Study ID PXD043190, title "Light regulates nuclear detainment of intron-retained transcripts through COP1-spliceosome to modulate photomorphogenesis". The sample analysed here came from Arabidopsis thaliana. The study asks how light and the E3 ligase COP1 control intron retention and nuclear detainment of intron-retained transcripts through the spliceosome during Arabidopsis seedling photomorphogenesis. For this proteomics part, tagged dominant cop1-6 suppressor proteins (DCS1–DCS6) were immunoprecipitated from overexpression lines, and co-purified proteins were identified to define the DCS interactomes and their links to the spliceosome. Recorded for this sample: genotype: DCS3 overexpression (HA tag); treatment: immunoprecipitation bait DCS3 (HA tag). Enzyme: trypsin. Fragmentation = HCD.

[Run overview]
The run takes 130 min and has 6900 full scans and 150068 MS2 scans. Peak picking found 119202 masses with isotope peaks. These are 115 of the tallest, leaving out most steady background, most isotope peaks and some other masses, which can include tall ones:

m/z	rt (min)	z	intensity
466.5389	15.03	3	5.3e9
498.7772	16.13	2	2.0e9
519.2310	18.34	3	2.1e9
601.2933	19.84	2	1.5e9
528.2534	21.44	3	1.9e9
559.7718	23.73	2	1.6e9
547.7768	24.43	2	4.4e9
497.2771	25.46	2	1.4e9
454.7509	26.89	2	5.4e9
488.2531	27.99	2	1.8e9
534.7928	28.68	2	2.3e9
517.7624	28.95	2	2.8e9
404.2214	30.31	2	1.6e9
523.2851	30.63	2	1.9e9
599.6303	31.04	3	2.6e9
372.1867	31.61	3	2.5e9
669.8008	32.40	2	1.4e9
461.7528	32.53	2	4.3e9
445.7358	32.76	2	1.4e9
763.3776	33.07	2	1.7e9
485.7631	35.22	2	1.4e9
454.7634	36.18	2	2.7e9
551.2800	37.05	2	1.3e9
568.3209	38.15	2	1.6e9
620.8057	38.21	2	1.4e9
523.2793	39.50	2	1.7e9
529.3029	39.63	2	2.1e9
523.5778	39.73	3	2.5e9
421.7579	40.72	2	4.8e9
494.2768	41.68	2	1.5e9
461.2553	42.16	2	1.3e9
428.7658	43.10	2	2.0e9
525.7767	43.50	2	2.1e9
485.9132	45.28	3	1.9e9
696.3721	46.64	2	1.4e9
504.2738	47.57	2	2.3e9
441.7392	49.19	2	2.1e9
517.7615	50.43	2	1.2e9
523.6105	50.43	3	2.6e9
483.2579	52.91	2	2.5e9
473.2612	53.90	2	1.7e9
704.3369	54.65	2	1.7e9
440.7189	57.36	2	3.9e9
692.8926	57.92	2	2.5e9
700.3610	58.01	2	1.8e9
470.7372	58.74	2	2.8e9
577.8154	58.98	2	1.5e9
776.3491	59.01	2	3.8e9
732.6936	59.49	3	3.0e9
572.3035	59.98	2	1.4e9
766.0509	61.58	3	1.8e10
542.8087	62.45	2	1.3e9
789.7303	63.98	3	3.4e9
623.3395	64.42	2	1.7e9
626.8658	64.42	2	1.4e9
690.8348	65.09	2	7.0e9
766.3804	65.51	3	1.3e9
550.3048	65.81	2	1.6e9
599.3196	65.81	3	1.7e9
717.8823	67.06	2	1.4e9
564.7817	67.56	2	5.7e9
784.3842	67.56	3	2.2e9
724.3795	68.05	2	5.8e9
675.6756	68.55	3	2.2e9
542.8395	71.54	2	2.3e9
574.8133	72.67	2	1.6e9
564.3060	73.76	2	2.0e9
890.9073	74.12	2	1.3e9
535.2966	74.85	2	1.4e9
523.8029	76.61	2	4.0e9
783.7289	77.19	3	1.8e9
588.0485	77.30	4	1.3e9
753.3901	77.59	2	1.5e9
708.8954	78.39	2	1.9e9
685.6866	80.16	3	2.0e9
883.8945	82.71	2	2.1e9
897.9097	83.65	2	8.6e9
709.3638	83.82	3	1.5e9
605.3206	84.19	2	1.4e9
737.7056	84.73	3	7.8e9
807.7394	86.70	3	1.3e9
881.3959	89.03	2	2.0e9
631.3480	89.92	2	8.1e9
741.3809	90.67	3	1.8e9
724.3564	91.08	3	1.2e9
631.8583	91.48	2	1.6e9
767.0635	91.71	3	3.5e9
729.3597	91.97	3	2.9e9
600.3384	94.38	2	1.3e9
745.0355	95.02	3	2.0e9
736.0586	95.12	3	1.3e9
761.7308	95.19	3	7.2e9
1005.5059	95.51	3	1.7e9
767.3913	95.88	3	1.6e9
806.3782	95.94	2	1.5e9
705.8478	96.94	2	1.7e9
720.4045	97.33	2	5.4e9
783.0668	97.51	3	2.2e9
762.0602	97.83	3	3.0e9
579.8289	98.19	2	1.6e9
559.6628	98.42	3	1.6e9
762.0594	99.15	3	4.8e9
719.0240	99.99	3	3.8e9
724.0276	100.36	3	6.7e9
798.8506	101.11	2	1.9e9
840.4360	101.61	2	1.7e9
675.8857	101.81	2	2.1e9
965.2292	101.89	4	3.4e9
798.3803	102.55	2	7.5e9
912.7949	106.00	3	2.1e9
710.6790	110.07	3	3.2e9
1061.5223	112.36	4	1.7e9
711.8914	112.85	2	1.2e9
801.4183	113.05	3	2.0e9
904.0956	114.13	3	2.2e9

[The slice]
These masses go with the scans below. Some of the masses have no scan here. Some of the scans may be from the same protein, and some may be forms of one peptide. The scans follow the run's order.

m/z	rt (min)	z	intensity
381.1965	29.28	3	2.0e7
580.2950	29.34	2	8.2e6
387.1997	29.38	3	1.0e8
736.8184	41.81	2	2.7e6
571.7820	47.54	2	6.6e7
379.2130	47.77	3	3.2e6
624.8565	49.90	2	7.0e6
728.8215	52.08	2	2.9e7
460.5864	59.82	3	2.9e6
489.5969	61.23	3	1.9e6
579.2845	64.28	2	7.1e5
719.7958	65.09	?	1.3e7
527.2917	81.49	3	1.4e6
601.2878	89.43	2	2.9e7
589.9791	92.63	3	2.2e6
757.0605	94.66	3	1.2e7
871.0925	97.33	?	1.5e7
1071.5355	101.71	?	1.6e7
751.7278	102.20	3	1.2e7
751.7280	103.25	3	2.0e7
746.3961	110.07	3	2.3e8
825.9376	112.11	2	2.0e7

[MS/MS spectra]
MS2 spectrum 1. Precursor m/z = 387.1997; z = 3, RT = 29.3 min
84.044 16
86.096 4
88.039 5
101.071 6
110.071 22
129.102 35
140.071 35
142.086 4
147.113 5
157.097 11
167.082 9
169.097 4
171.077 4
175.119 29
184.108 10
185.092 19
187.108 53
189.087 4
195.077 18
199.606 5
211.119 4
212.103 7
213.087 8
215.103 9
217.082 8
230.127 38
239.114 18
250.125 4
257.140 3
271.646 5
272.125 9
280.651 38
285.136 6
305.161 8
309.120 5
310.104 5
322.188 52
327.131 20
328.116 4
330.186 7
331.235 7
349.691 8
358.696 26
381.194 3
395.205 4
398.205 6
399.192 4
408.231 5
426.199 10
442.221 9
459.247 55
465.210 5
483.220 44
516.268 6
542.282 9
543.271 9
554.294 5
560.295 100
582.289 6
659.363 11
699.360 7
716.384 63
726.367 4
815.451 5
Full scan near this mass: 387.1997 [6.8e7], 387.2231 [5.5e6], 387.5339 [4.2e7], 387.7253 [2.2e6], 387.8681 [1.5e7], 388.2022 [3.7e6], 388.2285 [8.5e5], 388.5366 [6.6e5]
Top candidate: QTDVGVTHFR (0.99)
Ions assigned: 84.044 (Q-NH3 immonium); 88.039 (D immonium); 101.071 (a1); 110.071 (H immonium); 129.102 (VG-CO internal); 157.097 (VG internal); 175.119 (y1); 187.108 (DV-CO internal); 189.087 (TD-CO internal); 211.119 (TH-CO internal); 212.103 (b2-H2O); 213.087 (b2-NH3); 215.103 (DV internal); 217.082 (TD internal); 230.127 (y3++); 239.114 (TH internal); 257.140 (HF-CO internal); 271.646 (y4-H2O++); 272.125 (DVG internal); 280.651 (y4++); 285.136 (HF internal); 305.161 (y2-NH3); 322.188 (y2); 327.131 (b3-H2O); 328.116 (b3-NH3); 330.186 (y5++); 349.691 (y6-H2O++); 358.696 (y6++); 381.194 (p-H2O+++); 395.205 (GVTH internal); 408.231 (y7++); 426.199 (b4-H2O); 442.221 (y3-NH3); 459.247 (y3); 483.220 (b5-H2O); 516.268 (y9++); 542.282 (y4-H2O); 543.271 (y4-NH3); 560.295 (y4); 582.289 (b6-H2O); 659.363 (y5); 699.360 (y6-NH3); 716.384 (y6); 815.451 (y7)

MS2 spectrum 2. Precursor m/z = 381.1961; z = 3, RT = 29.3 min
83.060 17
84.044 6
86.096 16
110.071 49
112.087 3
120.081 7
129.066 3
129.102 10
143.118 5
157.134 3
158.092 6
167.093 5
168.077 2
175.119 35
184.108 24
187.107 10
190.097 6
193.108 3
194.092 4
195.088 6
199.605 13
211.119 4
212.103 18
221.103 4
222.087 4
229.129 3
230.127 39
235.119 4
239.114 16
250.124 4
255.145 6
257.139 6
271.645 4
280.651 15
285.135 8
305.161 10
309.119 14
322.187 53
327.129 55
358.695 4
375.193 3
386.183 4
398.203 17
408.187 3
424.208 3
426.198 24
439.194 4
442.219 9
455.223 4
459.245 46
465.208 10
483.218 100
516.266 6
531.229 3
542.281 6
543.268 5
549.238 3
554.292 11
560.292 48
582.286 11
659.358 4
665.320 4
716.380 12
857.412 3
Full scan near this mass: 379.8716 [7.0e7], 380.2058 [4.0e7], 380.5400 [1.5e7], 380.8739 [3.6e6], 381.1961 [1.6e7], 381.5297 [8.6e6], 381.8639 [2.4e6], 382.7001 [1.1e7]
Against scan 1, the neutral mass is about 18.01 Da lighter. Recurring here: scan 1's y2, y3, y3++, y4, y4++, y5, y6 and y6++.
Top candidate: QT(-18.01)DVGVTHFR (0.75) or QTD(-18.01)VGVTHFR (0.05) or none of these (0.20)
Ions assigned (best match): 84.044 (Q-NH3 immonium); 110.071 (H immonium); 112.087 (R-NH3 immonium); 120.081 (F immonium); 158.092 (y1-NH3); 175.119 (y1); 184.108 (a2); 194.092 (b2-H2O); 211.119 (TH-CO internal); 212.103 (b2); 221.103 (TH-H2O internal); 230.127 (y3++); 239.114 (TH internal); 257.139 (HF-CO internal); 271.645 (y4-H2O++); 280.651 (y4++); 285.135 (HF internal); 305.161 (y2-NH3); 309.119 (b3-H2O); 322.187 (y2); 327.129 (b3); 358.695 (y6++); 375.193 (p-H2O+++); 386.183 (THF internal); 398.203 (a4); 408.187 (b4-H2O); 426.198 (b4); 442.219 (y3-NH3); 455.223 (a5); 459.245 (y3); 465.208 (b5-H2O); 483.218 (b5); 542.281 (y4-H2O); 543.268 (y4-NH3); 554.292 (a6); 560.292 (y4); 582.286 (b6); 659.358 (y5); 665.320 (b7-H2O); 716.380 (y6)

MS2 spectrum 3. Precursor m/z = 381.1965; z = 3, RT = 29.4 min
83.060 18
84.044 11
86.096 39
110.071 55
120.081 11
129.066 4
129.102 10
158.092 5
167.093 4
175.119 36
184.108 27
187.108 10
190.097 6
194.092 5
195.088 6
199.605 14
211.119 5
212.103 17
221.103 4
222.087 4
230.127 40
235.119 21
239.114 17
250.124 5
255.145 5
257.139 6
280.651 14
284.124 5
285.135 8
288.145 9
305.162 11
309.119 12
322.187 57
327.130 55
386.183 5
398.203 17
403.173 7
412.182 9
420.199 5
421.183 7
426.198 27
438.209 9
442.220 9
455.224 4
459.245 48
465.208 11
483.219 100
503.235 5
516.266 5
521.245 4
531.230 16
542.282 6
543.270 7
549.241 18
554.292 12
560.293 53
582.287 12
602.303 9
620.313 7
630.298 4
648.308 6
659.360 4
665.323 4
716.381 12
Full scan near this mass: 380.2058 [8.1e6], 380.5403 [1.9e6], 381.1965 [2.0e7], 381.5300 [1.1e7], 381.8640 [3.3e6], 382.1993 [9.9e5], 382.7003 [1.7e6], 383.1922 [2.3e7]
Relative to scan 1, the neutral mass is about 18.01 Da lighter. The peaks in common include that scan's y1, y2, y3, y3++, y4, y4++, y5 and y6.
Top candidate: QT(-18.01)DVGVTHFR (0.80) or QTD(-18.01)VGVTHFR (0.05) or none of these (0.15)
Ions assigned (best match): 84.044 (Q-NH3 immonium); 110.071 (H immonium); 120.081 (F immonium); 158.092 (y1-NH3); 175.119 (y1); 184.108 (a2); 194.092 (b2-H2O); 211.119 (TH-CO internal); 212.103 (b2); 221.103 (TH-H2O internal); 230.127 (y3++); 239.114 (TH internal); 257.139 (HF-CO internal); 280.651 (y4++); 285.135 (HF internal); 305.162 (y2-NH3); 309.119 (b3-H2O); 322.187 (y2); 327.130 (b3); 386.183 (THF internal); 398.203 (a4); 426.198 (b4); 442.220 (y3-NH3); 455.224 (a5); 459.245 (y3); 465.208 (b5-H2O); 483.219 (b5); 542.282 (y4-H2O); 543.270 (y4-NH3); 554.292 (a6); 560.293 (y4); 582.287 (b6); 659.360 (y5); 665.323 (b7-H2O); 716.381 (y6)

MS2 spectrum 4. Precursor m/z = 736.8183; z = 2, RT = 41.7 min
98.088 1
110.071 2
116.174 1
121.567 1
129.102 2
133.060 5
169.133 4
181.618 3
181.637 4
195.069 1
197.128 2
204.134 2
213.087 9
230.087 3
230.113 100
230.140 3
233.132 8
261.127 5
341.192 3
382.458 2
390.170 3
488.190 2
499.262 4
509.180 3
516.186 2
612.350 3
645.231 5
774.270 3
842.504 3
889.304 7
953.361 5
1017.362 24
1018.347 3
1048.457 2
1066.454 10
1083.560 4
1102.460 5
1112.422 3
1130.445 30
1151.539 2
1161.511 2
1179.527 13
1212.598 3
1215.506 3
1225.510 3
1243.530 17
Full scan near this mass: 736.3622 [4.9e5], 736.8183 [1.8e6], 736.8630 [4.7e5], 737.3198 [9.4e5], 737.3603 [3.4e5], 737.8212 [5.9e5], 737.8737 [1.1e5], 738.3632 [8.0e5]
Top candidate: SGM(+15.99)SHEEDQLIPN (0.90) or SGMSH(+15.99)EEDQLIPN (0.10)
Ions assigned (best match): 110.071 (H immonium); 133.060 (y1); 213.087 (y2-NH3); 230.113 (y2); 488.190 (a5); 509.180 (b9++); 516.186 (b5); 645.231 (b6); 774.270 (b7); 889.304 (b8); 953.361 (b9-CH4SO); 1017.362 (b9); 1112.422 (b10-H2O); 1130.445 (b10); 1179.527 (b11-CH4SO); 1225.510 (b11-H2O); 1243.530 (b11)

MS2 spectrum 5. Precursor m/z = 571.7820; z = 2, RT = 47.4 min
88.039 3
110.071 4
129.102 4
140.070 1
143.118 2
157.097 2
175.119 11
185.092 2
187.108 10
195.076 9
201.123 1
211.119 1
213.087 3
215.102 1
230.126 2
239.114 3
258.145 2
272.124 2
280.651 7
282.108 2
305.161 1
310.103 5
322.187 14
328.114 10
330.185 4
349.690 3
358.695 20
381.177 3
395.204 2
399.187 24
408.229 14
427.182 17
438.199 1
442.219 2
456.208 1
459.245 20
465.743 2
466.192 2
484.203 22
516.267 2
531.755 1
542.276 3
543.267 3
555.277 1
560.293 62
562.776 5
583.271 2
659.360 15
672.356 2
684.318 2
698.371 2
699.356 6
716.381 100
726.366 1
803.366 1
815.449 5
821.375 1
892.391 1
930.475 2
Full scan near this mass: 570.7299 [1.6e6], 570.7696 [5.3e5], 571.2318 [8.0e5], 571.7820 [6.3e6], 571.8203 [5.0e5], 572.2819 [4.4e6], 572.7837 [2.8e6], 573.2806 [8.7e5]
Relative to scan 1, this peptide measures about 17.03 Da lighter. Recurring here: that scan's y4, y5, y5++, y6, y6++, y7, y7++ and y9++.
Top candidate: (-17.03)-QTDVGVTHFR (0.99)
Ions assigned: 88.039 (D immonium); 110.071 (H immonium); 129.102 (VG-CO internal); 157.097 (VG internal); 175.119 (y1); 185.092 (a2); 187.108 (DV-CO internal); 195.076 (b2-H2O); 201.123 (VT internal); 211.119 (TH-CO internal); 213.087 (b2); 215.102 (DV internal); 239.114 (TH internal); 258.145 (GVT internal); 272.124 (DVG internal); 305.161 (y2-NH3); 310.103 (b3-H2O); 322.187 (y2); 328.114 (b3); 330.185 (y5++); 349.690 (y6-H2O++); 358.695 (y6++); 395.204 (GVTH internal); 399.187 (a4); 408.229 (y7++); 427.182 (b4); 442.219 (y3-NH3); 456.208 (a5); 459.245 (y3); 465.743 (y8++); 466.192 (b5-H2O); 484.203 (b5); 516.267 (y9++); 543.267 (y4-NH3); 555.277 (a6); 560.293 (y4); 562.776 (p-H2O++); 583.271 (b6); 659.360 (y5); 684.318 (b7); 698.371 (y6-H2O); 699.356 (y6-NH3); 716.381 (y6); 803.366 (b8-H2O); 815.449 (y7); 821.375 (b8); 930.475 (y8)

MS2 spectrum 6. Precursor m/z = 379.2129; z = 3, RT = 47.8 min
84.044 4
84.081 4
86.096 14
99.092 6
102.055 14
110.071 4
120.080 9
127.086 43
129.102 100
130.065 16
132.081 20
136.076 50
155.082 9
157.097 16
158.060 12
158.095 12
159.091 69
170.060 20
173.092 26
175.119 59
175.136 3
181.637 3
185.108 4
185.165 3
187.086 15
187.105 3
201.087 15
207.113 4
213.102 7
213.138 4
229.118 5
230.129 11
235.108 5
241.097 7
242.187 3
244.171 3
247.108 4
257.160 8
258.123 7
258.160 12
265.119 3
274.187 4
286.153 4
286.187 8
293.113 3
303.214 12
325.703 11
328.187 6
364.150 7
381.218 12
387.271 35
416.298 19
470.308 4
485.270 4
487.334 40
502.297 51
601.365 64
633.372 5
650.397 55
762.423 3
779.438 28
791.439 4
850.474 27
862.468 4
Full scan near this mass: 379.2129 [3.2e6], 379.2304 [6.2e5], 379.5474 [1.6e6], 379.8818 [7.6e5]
Top candidate: VWAEYALKR (0.98)
Ions assigned: 84.044 (E-H2O immonium); 84.081 (K-NH3 immonium); 86.096 (L/I immonium); 102.055 (E immonium); 136.076 (Y immonium); 158.095 (y1-NH3); 159.091 (W immonium); 173.092 (AE-CO internal); 175.119 (y1); 201.087 (AE internal); 207.113 (YA-CO internal); 230.129 (WA-CO internal); 235.108 (YA internal); 242.187 (LK internal); 244.171 (y4++); 258.123 (WA internal); 258.160 (a2); 265.119 (EY-CO internal); 286.153 (b2); 286.187 (y2-NH3); 293.113 (EY internal); 303.214 (y2); 325.703 (y5++); 364.150 (AEY internal); 381.218 (y6-H2O++); 416.298 (y3); 470.308 (y4-NH3); 487.334 (y4); 633.372 (y5-NH3); 650.397 (y5); 779.438 (y6); 850.474 (y7)

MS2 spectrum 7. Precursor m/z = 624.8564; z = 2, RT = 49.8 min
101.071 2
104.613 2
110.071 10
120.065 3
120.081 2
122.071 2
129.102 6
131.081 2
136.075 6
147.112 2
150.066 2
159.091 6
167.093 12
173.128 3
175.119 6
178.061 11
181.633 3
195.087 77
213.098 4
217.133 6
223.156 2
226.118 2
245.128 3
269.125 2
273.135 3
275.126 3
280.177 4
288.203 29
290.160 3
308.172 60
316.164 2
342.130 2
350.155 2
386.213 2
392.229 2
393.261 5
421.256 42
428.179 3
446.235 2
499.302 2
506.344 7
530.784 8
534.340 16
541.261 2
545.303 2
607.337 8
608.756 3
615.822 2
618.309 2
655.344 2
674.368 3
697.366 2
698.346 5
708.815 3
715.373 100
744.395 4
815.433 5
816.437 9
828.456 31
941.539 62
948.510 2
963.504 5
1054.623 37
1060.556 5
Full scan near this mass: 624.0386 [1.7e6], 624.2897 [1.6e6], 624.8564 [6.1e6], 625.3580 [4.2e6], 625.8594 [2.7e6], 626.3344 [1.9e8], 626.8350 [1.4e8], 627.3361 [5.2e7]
Top candidate: GHILIPQSDLR (0.99)
Ions assigned: 101.071 (Q immonium); 110.071 (H immonium); 167.093 (a2); 175.119 (y1); 195.087 (b2); 226.118 (PQ internal); 280.177 (a3); 288.203 (y2); 290.160 (b3-H2O); 308.172 (b3); 393.261 (a4); 421.256 (b4); 428.179 (PQSD internal); 506.344 (a5); 534.340 (b5); 541.261 (PQSDL internal); 697.366 (y6-H2O); 698.346 (y6-NH3); 715.373 (y6); 828.456 (y7); 941.539 (y8); 1054.623 (y9)

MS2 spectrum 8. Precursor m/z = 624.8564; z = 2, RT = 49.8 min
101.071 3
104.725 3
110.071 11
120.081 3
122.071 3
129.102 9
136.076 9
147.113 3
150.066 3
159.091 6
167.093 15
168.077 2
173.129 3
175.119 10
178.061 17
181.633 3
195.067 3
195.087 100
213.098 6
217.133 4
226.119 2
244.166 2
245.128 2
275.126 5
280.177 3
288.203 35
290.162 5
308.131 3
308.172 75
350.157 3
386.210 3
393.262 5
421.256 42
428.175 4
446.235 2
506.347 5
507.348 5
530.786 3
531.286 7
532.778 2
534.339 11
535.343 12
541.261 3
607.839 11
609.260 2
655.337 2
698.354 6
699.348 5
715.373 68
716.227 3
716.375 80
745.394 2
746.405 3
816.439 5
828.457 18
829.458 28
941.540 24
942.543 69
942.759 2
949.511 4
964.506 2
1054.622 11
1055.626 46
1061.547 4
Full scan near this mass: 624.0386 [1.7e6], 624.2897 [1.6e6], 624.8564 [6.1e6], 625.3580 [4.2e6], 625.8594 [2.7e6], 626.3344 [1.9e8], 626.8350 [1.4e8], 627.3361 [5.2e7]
The same precursor as scan 7 and at about the same time. Shared peaks include that scan's b4, b5, y1, y2, y6, y7, y8 and y9.
Top candidate: GHILIPQSDLR (0.99)
Ions assigned: 101.071 (Q immonium); 110.071 (H immonium); 167.093 (a2); 175.119 (y1); 195.087 (b2); 226.119 (PQ internal); 280.177 (a3); 288.203 (y2); 290.162 (b3-H2O); 308.172 (b3); 393.262 (a4); 421.256 (b4); 428.175 (PQSD internal); 506.347 (a5); 534.339 (b5); 541.261 (PQSDL internal); 715.373 (y6); 828.457 (y7); 829.458 (b8-NH3); 941.540 (y8); 1054.622 (y9)

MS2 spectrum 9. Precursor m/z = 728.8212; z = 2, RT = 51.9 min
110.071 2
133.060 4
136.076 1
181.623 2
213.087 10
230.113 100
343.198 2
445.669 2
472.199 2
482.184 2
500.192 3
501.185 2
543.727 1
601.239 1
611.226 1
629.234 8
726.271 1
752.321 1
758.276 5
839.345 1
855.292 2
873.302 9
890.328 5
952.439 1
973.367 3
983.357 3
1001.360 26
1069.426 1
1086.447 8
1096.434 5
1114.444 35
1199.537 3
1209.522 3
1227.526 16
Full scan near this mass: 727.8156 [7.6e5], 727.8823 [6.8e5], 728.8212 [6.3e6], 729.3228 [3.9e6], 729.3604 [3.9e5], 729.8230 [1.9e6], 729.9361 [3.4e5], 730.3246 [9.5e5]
Compared with scan 4, the neutral mass is about 15.99 Da lighter. Recurring here: that scan's y1 and y2. Shifted by that mass: that scan's b5 to 500.192, b6 to 629.234, b7 to 758.276, b8 to 873.302, b9 to 1001.360.
Top candidate: SGMSHEEDQLIPN (0.99)
Ions assigned: 110.071 (H immonium); 133.060 (y1); 213.087 (y2-NH3); 230.113 (y2); 343.198 (y3); 472.199 (a5); 482.184 (b5-H2O); 500.192 (b5); 501.185 (b9++); 601.239 (a6); 611.226 (b6-H2O); 629.234 (b6); 758.276 (b7); 855.292 (b8-H2O); 873.302 (b8); 973.367 (a9); 983.357 (b9-H2O); 1001.360 (b9); 1086.447 (a10); 1096.434 (b10-H2O); 1114.444 (b10); 1199.537 (a11); 1209.522 (b11-H2O); 1227.526 (b11)

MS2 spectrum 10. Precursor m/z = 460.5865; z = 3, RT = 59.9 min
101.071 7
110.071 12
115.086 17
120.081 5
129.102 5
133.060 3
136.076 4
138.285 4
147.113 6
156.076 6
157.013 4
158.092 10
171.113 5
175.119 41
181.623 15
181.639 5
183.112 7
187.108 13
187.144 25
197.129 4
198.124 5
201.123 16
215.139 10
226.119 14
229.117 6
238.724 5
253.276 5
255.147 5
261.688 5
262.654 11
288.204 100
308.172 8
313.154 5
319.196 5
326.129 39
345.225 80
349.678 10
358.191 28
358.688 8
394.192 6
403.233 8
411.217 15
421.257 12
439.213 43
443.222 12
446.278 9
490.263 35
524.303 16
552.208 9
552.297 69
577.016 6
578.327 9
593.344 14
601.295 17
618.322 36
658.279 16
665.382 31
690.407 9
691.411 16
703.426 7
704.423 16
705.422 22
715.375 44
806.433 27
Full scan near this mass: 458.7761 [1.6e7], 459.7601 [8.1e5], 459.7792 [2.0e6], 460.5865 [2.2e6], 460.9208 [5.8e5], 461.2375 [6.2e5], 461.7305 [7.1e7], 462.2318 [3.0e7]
Against scan 7, this peptide measures about 131.04 Da heavier. Shared peaks include that scan's y1, y2 and y6. Moved by the same mass: that scan's b2 to 326.129 (b3 here), b3 to 439.213 (b4 here), b4 to 552.297 (b5 here), b5 to 665.382 (b6 here).
Top candidate: MGHILIPQSDLR (0.99)
Ions assigned: 101.071 (Q immonium); 110.071 (H immonium); 158.092 (y1-NH3); 175.119 (y1); 198.124 (PQ-CO internal); 201.123 (DL-CO internal); 226.119 (PQ internal); 229.117 (DL internal); 288.204 (y2); 308.172 (GHI internal); 313.154 (PQS internal); 326.129 (b3); 349.678 (y6-NH3++); 358.191 (y6++); 403.233 (y3); 411.217 (a4); 421.257 (GHIL internal); 439.213 (b4); 490.263 (y4); 524.303 (a5); 552.297 (b5); 601.295 (y5-NH3); 618.322 (y5); 665.382 (b6); 715.375 (y6)

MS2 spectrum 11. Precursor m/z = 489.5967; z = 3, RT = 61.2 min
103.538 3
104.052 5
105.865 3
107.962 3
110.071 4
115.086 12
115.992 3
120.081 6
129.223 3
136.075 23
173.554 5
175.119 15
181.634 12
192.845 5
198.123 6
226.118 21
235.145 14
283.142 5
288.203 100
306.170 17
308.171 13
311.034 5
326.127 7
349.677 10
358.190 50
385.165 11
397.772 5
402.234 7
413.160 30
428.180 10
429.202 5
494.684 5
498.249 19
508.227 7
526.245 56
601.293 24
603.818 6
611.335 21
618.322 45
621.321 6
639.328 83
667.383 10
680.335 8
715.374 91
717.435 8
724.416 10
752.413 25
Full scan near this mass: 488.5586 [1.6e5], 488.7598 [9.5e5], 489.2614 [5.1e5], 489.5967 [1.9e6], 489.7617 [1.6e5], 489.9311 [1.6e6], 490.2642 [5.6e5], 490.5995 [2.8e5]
Relative to scan 10, this peptide measures about 87.03 Da heavier. Shared peaks include scan 10's y1, y2, y5, y6 and y6++. Shifted by that mass: that scan's b3 to 413.160 (b4 here), b4 to 526.245 (b5 here), b5 to 639.328 (b6 here), b6 to 752.413 (b7 here).
Top candidate: SMGHILIPQSDLR (0.99)
Ions assigned: 104.052 (M immonium); 110.071 (H immonium); 175.119 (y1); 198.123 (PQ-CO internal); 226.118 (PQ internal); 288.203 (y2); 308.171 (GHI internal); 326.127 (MGH internal); 349.677 (y6-NH3++); 358.190 (y6++); 385.165 (a4); 413.160 (b4); 428.180 (PQSD internal); 498.249 (a5); 526.245 (b5); 601.293 (y5-NH3); 611.335 (a6); 618.322 (y5); 621.321 (b6-H2O); 639.328 (b6); 715.374 (y6); 724.416 (a7); 752.413 (b7)

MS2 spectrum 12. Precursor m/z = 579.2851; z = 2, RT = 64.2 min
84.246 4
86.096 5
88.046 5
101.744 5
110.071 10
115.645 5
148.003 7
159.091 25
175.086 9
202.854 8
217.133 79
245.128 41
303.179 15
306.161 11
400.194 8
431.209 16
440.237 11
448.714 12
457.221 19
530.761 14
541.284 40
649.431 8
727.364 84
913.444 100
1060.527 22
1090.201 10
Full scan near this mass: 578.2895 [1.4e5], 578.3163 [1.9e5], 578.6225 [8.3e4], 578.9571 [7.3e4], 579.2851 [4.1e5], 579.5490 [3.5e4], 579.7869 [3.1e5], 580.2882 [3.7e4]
Top candidate: PFWWTHQR (0.99)
Ions assigned: 110.071 (H immonium); 159.091 (W immonium); 217.133 (a2); 245.128 (b2); 303.179 (y2); 431.209 (b3); 440.237 (y3); 448.714 (y6-NH3++); 457.221 (y6++); 530.761 (y7++); 541.284 (y4); 727.364 (y5); 913.444 (y6); 1060.527 (y7)

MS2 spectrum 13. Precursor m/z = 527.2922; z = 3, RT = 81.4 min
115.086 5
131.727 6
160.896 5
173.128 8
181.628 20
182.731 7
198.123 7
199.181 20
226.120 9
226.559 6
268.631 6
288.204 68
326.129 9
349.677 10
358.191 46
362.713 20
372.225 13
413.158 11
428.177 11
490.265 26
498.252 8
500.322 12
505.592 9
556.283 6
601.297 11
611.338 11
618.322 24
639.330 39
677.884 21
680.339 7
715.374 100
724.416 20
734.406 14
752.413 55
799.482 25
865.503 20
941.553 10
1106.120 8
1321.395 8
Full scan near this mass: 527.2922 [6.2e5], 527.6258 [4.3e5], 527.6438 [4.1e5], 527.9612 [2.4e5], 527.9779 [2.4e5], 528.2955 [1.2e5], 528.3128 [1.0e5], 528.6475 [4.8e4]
Against scan 11, this peptide measures about 113.09 Da heavier. Shared peaks include scan 11's y2, y5, y6 and y6++. Shifted by that mass: scan 11's b5 to 639.330 (b6 here), b6 to 752.413 (b7 here), b7 to 865.503 (b8 here).
Top candidate: LSMGHILIPQSDLR (0.90)
Ions assigned: 173.128 (a2); 198.123 (PQ-CO internal); 226.120 (PQ internal); 288.204 (y2); 326.129 (MGH internal); 349.677 (y6-NH3++); 358.191 (y6++); 413.158 (SMGH internal); 428.177 (PQSD internal); 490.265 (y4); 601.297 (y5-NH3); 611.338 (a6); 618.322 (y5); 639.330 (b6); 715.374 (y6); 724.416 (a7); 734.406 (b7-H2O); 752.413 (b7); 865.503 (b8)

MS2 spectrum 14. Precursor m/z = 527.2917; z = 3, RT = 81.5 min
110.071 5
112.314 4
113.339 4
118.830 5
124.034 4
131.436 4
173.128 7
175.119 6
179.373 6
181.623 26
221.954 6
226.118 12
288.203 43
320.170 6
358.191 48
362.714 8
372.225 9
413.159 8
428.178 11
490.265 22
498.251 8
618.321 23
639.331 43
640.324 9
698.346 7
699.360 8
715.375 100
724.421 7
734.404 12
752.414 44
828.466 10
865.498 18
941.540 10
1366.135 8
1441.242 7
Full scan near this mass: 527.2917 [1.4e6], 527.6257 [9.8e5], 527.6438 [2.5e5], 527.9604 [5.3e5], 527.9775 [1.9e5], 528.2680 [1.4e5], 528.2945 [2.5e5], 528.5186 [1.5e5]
The same precursor as scan 13 and at about the same time. Recurring here: scan 13's b6, b7, b8, y2, y4, y5, y6 and y6++.
Top candidate: LSMGHILIPQSDLR (0.99)
Ions assigned: 110.071 (H immonium); 173.128 (a2); 175.119 (y1); 226.118 (PQ internal); 288.203 (y2); 320.170 (b6++); 358.191 (y6++); 413.159 (SMGH internal); 428.178 (PQSD internal); 490.265 (y4); 618.321 (y5); 639.331 (b6); 698.346 (y6-NH3); 715.375 (y6); 724.421 (a7); 734.404 (b7-H2O); 752.414 (b7); 828.466 (y7); 865.498 (b8); 941.540 (y8)

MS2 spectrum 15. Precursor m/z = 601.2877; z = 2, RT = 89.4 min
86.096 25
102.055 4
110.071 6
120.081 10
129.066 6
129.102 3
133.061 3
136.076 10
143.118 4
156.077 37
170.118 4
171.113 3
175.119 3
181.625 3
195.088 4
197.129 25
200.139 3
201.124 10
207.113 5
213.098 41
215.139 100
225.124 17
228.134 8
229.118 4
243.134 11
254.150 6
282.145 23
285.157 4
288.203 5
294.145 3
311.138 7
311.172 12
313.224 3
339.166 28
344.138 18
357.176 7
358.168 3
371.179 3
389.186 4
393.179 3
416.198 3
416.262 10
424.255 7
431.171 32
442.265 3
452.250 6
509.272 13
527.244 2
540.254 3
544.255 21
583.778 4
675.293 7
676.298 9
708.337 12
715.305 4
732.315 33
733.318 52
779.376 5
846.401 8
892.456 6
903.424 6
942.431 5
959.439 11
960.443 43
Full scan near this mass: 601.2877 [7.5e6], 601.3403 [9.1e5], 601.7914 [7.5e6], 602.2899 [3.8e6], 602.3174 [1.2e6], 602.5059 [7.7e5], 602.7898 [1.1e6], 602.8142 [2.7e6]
Top candidate: EIGGLGMLSMGH (0.99)
Ions assigned: 86.096 (L/I immonium); 102.055 (a1); 110.071 (H immonium); 143.118 (IG-CO internal); 156.077 (y1); 171.113 (IG internal); 195.088 (y2-H2O); 201.124 (LS internal); 213.098 (y2); 215.139 (a2); 225.124 (b2-H2O); 228.134 (IGG internal); 243.134 (b2); 282.145 (b3-H2O); 285.157 (GGLG internal); 339.166 (b4-H2O); 344.138 (y3); 357.176 (b4); 389.186 (GMLS internal); 431.171 (y4); 452.250 (b5-H2O); 509.272 (b6-H2O); 544.255 (y5); 675.293 (y6); 732.315 (y7); 959.439 (y10)

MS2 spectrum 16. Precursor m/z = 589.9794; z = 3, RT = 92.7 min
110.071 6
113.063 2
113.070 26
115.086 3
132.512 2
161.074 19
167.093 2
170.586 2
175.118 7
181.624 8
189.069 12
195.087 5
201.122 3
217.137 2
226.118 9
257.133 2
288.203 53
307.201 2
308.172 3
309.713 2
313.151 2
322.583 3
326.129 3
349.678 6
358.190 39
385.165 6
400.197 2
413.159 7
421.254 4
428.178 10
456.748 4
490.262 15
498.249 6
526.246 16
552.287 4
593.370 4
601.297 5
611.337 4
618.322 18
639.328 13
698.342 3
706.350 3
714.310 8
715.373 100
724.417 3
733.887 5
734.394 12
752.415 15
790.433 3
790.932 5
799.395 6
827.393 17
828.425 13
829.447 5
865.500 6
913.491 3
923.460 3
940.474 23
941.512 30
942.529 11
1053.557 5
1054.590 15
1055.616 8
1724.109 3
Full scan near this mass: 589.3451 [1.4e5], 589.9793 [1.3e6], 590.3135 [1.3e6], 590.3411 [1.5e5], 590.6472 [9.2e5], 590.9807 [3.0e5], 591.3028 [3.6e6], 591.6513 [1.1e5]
Against scan 13, the neutral mass is about 188.06 Da heavier. Shared peaks include scan 13's y2, y4, y5, y6 and y6++. Shifted by that mass: scan 13's b6 to 827.393 (b8 here), b7 to 940.474 (b9 here), b8 to 1053.557 (b10 here).
Top candidate: GMLSMGHILIPQSDLR (0.99)
Ions assigned: 110.071 (H immonium); 161.074 (a2); 167.093 (GH-CO internal); 175.118 (y1); 189.069 (b2); 195.087 (GH internal); 201.122 (LS internal); 226.118 (PQ internal); 288.203 (y2); 308.172 (GHI internal); 313.151 (PQS internal); 326.129 (MGH internal); 349.678 (y6-NH3++); 358.190 (y6++); 413.159 (SMGH internal); 421.254 (GHIL internal); 428.178 (PQSD internal); 490.262 (y4); 601.297 (y5-NH3); 618.322 (y5); 698.342 (y6-NH3); 714.310 (b7); 715.373 (y6); 733.887 (y13++); 790.433 (y14++); 790.932 (y14++ isotope); 799.395 (a8); 827.393 (b8); 940.474 (b9); 1053.557 (b10)

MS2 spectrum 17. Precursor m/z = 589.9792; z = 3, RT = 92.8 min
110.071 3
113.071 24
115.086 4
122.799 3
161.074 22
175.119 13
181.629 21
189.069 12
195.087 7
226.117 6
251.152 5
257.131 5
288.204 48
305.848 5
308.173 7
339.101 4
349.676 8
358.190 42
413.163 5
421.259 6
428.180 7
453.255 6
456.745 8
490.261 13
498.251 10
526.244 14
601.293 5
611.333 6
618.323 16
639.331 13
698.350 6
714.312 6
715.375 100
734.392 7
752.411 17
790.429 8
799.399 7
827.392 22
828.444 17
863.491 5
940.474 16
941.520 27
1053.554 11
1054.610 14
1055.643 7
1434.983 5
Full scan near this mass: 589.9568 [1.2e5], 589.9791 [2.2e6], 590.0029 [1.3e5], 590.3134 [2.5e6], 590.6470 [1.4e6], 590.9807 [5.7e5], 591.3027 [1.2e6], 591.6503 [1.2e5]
Same precursor as scan 16 and at about the same time. The peaks in common include that scan's b10, y1, y2, y4, y5, y6, y6++ and y14++.
Top candidate: GMLSMGHILIPQSDLR (0.99)
Ions assigned: 110.071 (H immonium); 161.074 (a2); 175.119 (y1); 189.069 (b2); 195.087 (GH internal); 226.117 (PQ internal); 251.152 (HI internal); 288.204 (y2); 308.173 (GHI internal); 349.676 (y6-NH3++); 358.190 (y6++); 428.180 (PQSD internal); 490.261 (y4); 601.293 (y5-NH3); 618.323 (y5); 698.350 (y6-NH3); 714.312 (b7); 715.375 (y6); 790.429 (y14++); 799.399 (a8); 827.392 (b8); 828.444 (y7); 940.474 (b9); 1053.554 (b10); 1054.610 (y9)

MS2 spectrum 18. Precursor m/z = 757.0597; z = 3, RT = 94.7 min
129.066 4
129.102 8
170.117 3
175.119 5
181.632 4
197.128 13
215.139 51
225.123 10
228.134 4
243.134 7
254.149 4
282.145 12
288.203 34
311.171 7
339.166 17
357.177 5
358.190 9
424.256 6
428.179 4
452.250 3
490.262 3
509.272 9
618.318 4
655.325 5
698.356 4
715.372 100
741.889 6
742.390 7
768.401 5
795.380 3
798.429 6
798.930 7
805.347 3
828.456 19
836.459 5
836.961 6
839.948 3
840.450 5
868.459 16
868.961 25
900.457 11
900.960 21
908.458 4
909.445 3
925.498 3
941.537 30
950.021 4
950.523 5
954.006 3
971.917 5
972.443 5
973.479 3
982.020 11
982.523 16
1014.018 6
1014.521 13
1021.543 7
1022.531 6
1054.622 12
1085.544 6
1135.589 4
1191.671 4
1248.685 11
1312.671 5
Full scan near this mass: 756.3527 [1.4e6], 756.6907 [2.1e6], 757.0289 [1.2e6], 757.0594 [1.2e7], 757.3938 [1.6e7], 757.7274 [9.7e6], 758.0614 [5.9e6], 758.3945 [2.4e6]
Relative to scan 16, the neutral mass is about 501.24 Da heavier. Recurring here: scan 16's y1, y2, y4, y5, y6 and y6++.
Top candidate: EIGGLGM(+15.99)LSM(+15.99)GHILIPQSDLR (0.99)
Ions assigned: 175.119 (y1); 215.139 (a2); 225.123 (b2-H2O); 228.134 (IGG internal); 243.134 (b2); 282.145 (b3-H2O); 288.203 (y2); 339.166 (b4-H2O); 357.177 (b4); 358.190 (y6++); 428.179 (PQSD internal); 452.250 (b5-H2O); 490.262 (y4); 509.272 (b6-H2O); 618.318 (y5); 715.372 (y6); 741.889 (y13++); 742.390 (y13++ isotope); 798.429 (y14++); 798.930 (y14++ isotope); 828.456 (y7); 868.459 (y16-CH4SO++); 868.961 (y16-CH4SO++ isotope); 900.457 (y16++); 900.960 (y16++ isotope); 941.537 (y8); 982.020 (y19-CH4SO++); 982.523 (y19-CH4SO++ isotope); 1014.018 (y19++); 1014.521 (y19++ isotope); 1054.622 (y9); 1191.671 (y10)

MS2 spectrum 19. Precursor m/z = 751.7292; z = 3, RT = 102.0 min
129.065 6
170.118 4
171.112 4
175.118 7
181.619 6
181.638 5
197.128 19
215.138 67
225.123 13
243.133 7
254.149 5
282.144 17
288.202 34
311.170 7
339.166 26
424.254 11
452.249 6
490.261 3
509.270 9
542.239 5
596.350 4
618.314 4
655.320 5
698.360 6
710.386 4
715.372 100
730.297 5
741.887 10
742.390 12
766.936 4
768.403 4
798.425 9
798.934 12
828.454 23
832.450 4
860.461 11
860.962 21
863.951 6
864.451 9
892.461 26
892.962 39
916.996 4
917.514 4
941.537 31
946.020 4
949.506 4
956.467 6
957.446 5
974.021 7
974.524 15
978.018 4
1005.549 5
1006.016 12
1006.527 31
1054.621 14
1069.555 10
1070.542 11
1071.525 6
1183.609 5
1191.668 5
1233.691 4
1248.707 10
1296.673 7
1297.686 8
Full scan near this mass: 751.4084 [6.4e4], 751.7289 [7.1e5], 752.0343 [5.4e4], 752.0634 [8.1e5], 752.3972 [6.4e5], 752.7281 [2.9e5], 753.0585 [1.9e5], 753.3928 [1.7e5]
Against scan 18, the neutral mass is about 15.99 Da lighter. The peaks in common include that scan's y5, y6, y7, y8, y9, y10, y13++ and y14++. Shifted by that mass, divided by the ion's charge: scan 18's y16++ to 892.461, y19++ to 1006.016.
Top candidate: EIGGLGMLSM(+15.99)GHILIPQSDLR (0.99)
Ions assigned: 171.112 (IG internal); 175.118 (y1); 215.138 (a2); 225.123 (b2-H2O); 243.133 (b2); 282.144 (b3-H2O); 288.202 (y2); 339.166 (b4-H2O); 452.249 (b5-H2O); 490.261 (y4); 509.270 (b6-H2O); 596.350 (y10++); 618.314 (y5); 715.372 (y6); 741.887 (y13++); 742.390 (y13++ isotope); 798.425 (y14++); 828.454 (y7); 860.461 (y16-CH4SO++); 860.962 (y16-CH4SO++ isotope); 863.951 (y15++); 864.451 (y15++ isotope); 892.461 (y16++); 892.962 (y16++ isotope); 941.537 (y8); 974.021 (y19-CH4SO++); 974.524 (y19-CH4SO++ isotope); 1006.016 (y19++); 1054.621 (y9); 1191.668 (y10); 1248.707 (y11)

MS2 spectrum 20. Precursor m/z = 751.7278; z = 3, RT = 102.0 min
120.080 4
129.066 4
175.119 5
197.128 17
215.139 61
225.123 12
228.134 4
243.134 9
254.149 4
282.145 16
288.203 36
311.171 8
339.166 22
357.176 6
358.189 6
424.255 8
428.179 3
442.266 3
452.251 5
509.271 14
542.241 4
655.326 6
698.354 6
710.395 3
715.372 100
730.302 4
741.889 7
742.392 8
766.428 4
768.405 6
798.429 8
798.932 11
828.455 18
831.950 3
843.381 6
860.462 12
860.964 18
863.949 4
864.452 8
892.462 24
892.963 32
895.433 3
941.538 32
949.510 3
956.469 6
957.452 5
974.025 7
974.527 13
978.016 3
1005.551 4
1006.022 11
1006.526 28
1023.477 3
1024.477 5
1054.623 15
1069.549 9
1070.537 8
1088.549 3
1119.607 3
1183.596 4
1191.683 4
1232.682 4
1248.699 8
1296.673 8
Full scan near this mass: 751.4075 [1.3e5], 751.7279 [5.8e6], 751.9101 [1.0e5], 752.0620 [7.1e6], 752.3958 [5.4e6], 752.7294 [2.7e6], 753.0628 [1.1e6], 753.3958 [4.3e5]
The same precursor as scan 19 and at about the same time. Shared peaks include that scan's y9, y10, y11, y13++, y14++, y15++, y16++ and y19++.
Top candidate: EIGGLGMLSM(+15.99)GHILIPQSDLR (0.99)
Ions assigned: 175.119 (y1); 215.139 (a2); 225.123 (b2-H2O); 228.134 (IGG internal); 243.134 (b2); 282.145 (b3-H2O); 288.203 (y2); 339.166 (b4-H2O); 357.176 (b4); 358.189 (y6++); 428.179 (PQSD internal); 452.251 (b5-H2O); 509.271 (b6-H2O); 715.372 (y6); 741.889 (y13++); 742.392 (y13++ isotope); 766.428 (y14-CH4SO++); 798.429 (y14++); 798.932 (y14++ isotope); 828.455 (y7); 831.950 (y15-CH4SO++); 860.462 (y16-CH4SO++); 860.964 (y16-CH4SO++ isotope); 863.949 (y15++); 864.452 (y15++ isotope); 892.462 (y16++); 892.963 (y16++ isotope); 941.538 (y8); 974.025 (y19-CH4SO++); 974.527 (y19-CH4SO++ isotope); 1006.022 (y19++); 1054.623 (y9); 1191.683 (y10); 1248.699 (y11)

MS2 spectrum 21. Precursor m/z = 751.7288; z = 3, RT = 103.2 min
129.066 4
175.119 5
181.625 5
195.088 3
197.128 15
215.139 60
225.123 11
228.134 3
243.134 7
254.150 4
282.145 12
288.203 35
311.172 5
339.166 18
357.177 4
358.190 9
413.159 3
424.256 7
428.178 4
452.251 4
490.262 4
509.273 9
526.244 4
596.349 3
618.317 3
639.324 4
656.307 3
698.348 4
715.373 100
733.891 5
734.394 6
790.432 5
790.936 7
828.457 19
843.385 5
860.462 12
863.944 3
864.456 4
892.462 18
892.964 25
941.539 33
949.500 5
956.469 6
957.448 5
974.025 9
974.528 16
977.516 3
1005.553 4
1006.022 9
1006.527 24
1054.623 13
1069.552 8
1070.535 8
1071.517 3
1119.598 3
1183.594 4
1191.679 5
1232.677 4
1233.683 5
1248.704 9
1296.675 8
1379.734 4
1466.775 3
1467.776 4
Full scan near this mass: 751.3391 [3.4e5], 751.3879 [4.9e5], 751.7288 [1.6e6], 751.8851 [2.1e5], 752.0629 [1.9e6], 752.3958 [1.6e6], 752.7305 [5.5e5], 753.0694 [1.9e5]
The same precursor as scan 19. A modification may sit on another residue here, which would move the fragments between the two sites. The peaks in common include scan 19's y8, y9, y10, y10++, y11, y15++, y16++ and y19++.
Top candidate: EIGGLGM(+15.99)LSMGHILIPQSDLR (0.99)
Ions assigned: 175.119 (y1); 195.088 (GH internal); 215.139 (a2); 225.123 (b2-H2O); 228.134 (IGG internal); 243.134 (b2); 282.145 (b3-H2O); 288.203 (y2); 339.166 (b4-H2O); 357.177 (b4); 358.190 (y6++); 413.159 (SMGH internal); 428.178 (PQSD internal); 452.251 (b5-H2O); 490.262 (y4); 509.273 (b6-H2O); 596.349 (y10++); 618.317 (y5); 656.307 (b7-H2O); 698.348 (y6-NH3); 715.373 (y6); 733.891 (y13++); 734.394 (y13++ isotope); 790.432 (y14++); 790.936 (y14++ isotope); 828.457 (y7); 860.462 (y16-CH4SO++); 863.944 (y15++); 892.462 (y16++); 892.964 (y16++ isotope); 941.539 (y8); 974.025 (y19-CH4SO++); 974.528 (y19-CH4SO++ isotope); 977.516 (y18++); 1006.022 (y19++); 1054.623 (y9); 1191.679 (y10); 1248.704 (y11); 1379.734 (y12); 1466.775 (y13); 1467.776 (y13 isotope)

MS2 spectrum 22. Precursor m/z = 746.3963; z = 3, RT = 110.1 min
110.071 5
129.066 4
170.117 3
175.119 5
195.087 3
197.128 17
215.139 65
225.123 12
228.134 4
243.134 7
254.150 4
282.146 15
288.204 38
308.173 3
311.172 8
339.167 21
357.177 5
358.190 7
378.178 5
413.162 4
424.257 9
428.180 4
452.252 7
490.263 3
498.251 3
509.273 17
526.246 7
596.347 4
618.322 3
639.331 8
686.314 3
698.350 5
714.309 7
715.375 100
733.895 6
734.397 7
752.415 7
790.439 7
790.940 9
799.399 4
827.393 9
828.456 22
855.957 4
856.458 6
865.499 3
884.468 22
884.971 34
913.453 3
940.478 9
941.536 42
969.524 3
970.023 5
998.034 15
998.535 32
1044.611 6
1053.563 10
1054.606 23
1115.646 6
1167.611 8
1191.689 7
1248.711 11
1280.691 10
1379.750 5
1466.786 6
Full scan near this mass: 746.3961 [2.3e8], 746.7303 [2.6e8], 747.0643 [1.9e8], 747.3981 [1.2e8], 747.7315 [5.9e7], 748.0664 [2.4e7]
Against scan 20, the neutral mass is about 15.99 Da lighter. The peaks in common include scan 20's y1, y2, y6, y6++, y7, y8, y10 and y11. Shifted by that mass, divided by the ion's charge: scan 20's y13++ to 733.895, y14++ to 790.439, y15++ to 855.957, y16++ to 884.468, y19++ to 998.034.
Top candidate: EIGGLGMLSMGHILIPQSDLR (0.99)
Ions assigned: 110.071 (H immonium); 175.119 (y1); 195.087 (GH internal); 215.139 (a2); 225.123 (b2-H2O); 228.134 (IGG internal); 243.134 (b2); 282.146 (b3-H2O); 288.204 (y2); 308.173 (GHI internal); 339.167 (b4-H2O); 357.177 (b4); 358.190 (y6++); 413.162 (SMGH internal); 428.180 (PQSD internal); 452.252 (b5-H2O); 490.263 (y4); 509.273 (b6-H2O); 596.347 (y10++); 618.322 (y5); 698.350 (y6-NH3); 715.375 (y6); 733.895 (y13++); 734.397 (y13++ isotope); 790.439 (y14++); 790.940 (y14++ isotope); 828.456 (y7); 855.957 (y15++); 856.458 (y15++ isotope); 884.468 (y16++); 884.971 (y16++ isotope); 941.536 (y8); 969.524 (y18++); 970.023 (y18++ isotope); 998.034 (y19++); 998.535 (y19++ isotope); 1191.689 (y10); 1248.711 (y11); 1379.750 (y12); 1466.786 (y13)

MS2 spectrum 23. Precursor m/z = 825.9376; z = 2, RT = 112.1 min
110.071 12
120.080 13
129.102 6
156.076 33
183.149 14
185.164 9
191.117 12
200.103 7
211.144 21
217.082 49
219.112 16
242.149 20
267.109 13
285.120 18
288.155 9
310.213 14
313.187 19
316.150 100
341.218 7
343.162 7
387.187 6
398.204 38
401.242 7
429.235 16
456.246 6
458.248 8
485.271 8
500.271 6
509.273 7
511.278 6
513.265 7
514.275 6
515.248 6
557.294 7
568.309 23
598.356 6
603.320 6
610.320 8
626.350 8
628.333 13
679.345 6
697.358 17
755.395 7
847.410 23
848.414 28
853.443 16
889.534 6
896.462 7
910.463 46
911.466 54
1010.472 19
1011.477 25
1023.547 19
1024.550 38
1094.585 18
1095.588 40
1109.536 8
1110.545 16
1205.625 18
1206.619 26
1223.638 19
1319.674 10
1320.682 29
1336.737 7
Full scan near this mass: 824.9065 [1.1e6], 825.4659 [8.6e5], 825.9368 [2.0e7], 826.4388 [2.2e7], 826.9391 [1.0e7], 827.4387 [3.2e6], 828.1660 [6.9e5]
Top candidate: TDVIQALGGVEGILEH (0.99)
Ions assigned: 110.071 (H immonium); 156.076 (y1); 200.103 (QA internal); 217.082 (b2); 242.149 (IQ internal); 267.109 (y2-H2O); 285.120 (y2); 288.155 (a3); 313.187 (IQA internal); 316.150 (b3); 341.218 (VIQ internal); 343.162 (GGVE internal); 398.204 (y3); 401.242 (a4); 429.235 (b4); 456.246 (DVIQ internal); 557.294 (b5); 568.309 (y5); 610.320 (b6-H2O); 628.333 (b6); 679.345 (y6-H2O); 697.358 (y6); 853.443 (y8); 910.463 (y9); 1023.547 (y10); 1094.585 (y11); 1205.625 (y12-NH3); 1206.619 (y12-NH3 isotope)

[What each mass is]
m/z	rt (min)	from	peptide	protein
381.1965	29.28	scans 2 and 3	QT(-18.01)DVGVTHFR (site uncertain)	PRP8A
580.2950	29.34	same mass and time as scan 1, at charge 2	QTDVGVTHFR	PRP8A
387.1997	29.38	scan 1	QTDVGVTHFR	PRP8A
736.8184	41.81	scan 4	SGM(+15.99)SHEEDQLIPN (site uncertain)	PRP8A (or a close relative)
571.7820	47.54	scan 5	(-17.03)-QTDVGVTHFR	PRP8A
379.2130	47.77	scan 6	VWAEYALKR	PRP8A (or a close relative)
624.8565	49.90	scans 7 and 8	GHILIPQSDLR	PRP8A (or a close relative)
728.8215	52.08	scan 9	SGMSHEEDQLIPN	PRP8A (or a close relative)
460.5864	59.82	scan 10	MGHILIPQSDLR	PRP8A (or a close relative)
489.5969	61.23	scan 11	SMGHILIPQSDLR	PRP8A (or a close relative)
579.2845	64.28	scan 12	PFWWTHQR	PRP8A (or a close relative)
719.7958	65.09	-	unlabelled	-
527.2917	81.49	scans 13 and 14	LSMGHILIPQSDLR	PRP8A (or a close relative)
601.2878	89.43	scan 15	EIGGLGMLSMGH	PRP8A (or a close relative)
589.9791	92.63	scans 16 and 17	GMLSMGHILIPQSDLR	PRP8A (or a close relative)
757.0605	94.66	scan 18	EIGGLGM(+15.99)LSM(+15.99)GHILIPQSDLR	PRP8A (or a close relative)
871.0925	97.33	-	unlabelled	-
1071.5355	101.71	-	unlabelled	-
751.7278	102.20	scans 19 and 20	EIGGLGMLSM(+15.99)GHILIPQSDLR	PRP8A (or a close relative)
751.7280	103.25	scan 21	EIGGLGM(+15.99)LSMGHILIPQSDLR	PRP8A (or a close relative)
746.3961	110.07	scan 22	EIGGLGMLSMGHILIPQSDLR	PRP8A (or a close relative)
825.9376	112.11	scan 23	TDVIQALGGVEGILEH	PRP8A (or a close relative)

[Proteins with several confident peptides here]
- Scans 1, 2, 3, 4, 5, 6, 7, 8, 9, 10, 11, 12, 13, 14, 15, 16, 17, 18, 19, 20, 21, 22 and 23: 12 peptides of Pre-mRNA-processing-splicing factor 8A (PRP8A, Q9SSD2). These scans cover residues 1345-1365, 1369-1391, 1409-1417, 1476-1483 and 1496-1511 of its 2359 residues. 11 of the peptides could also come from a close relative.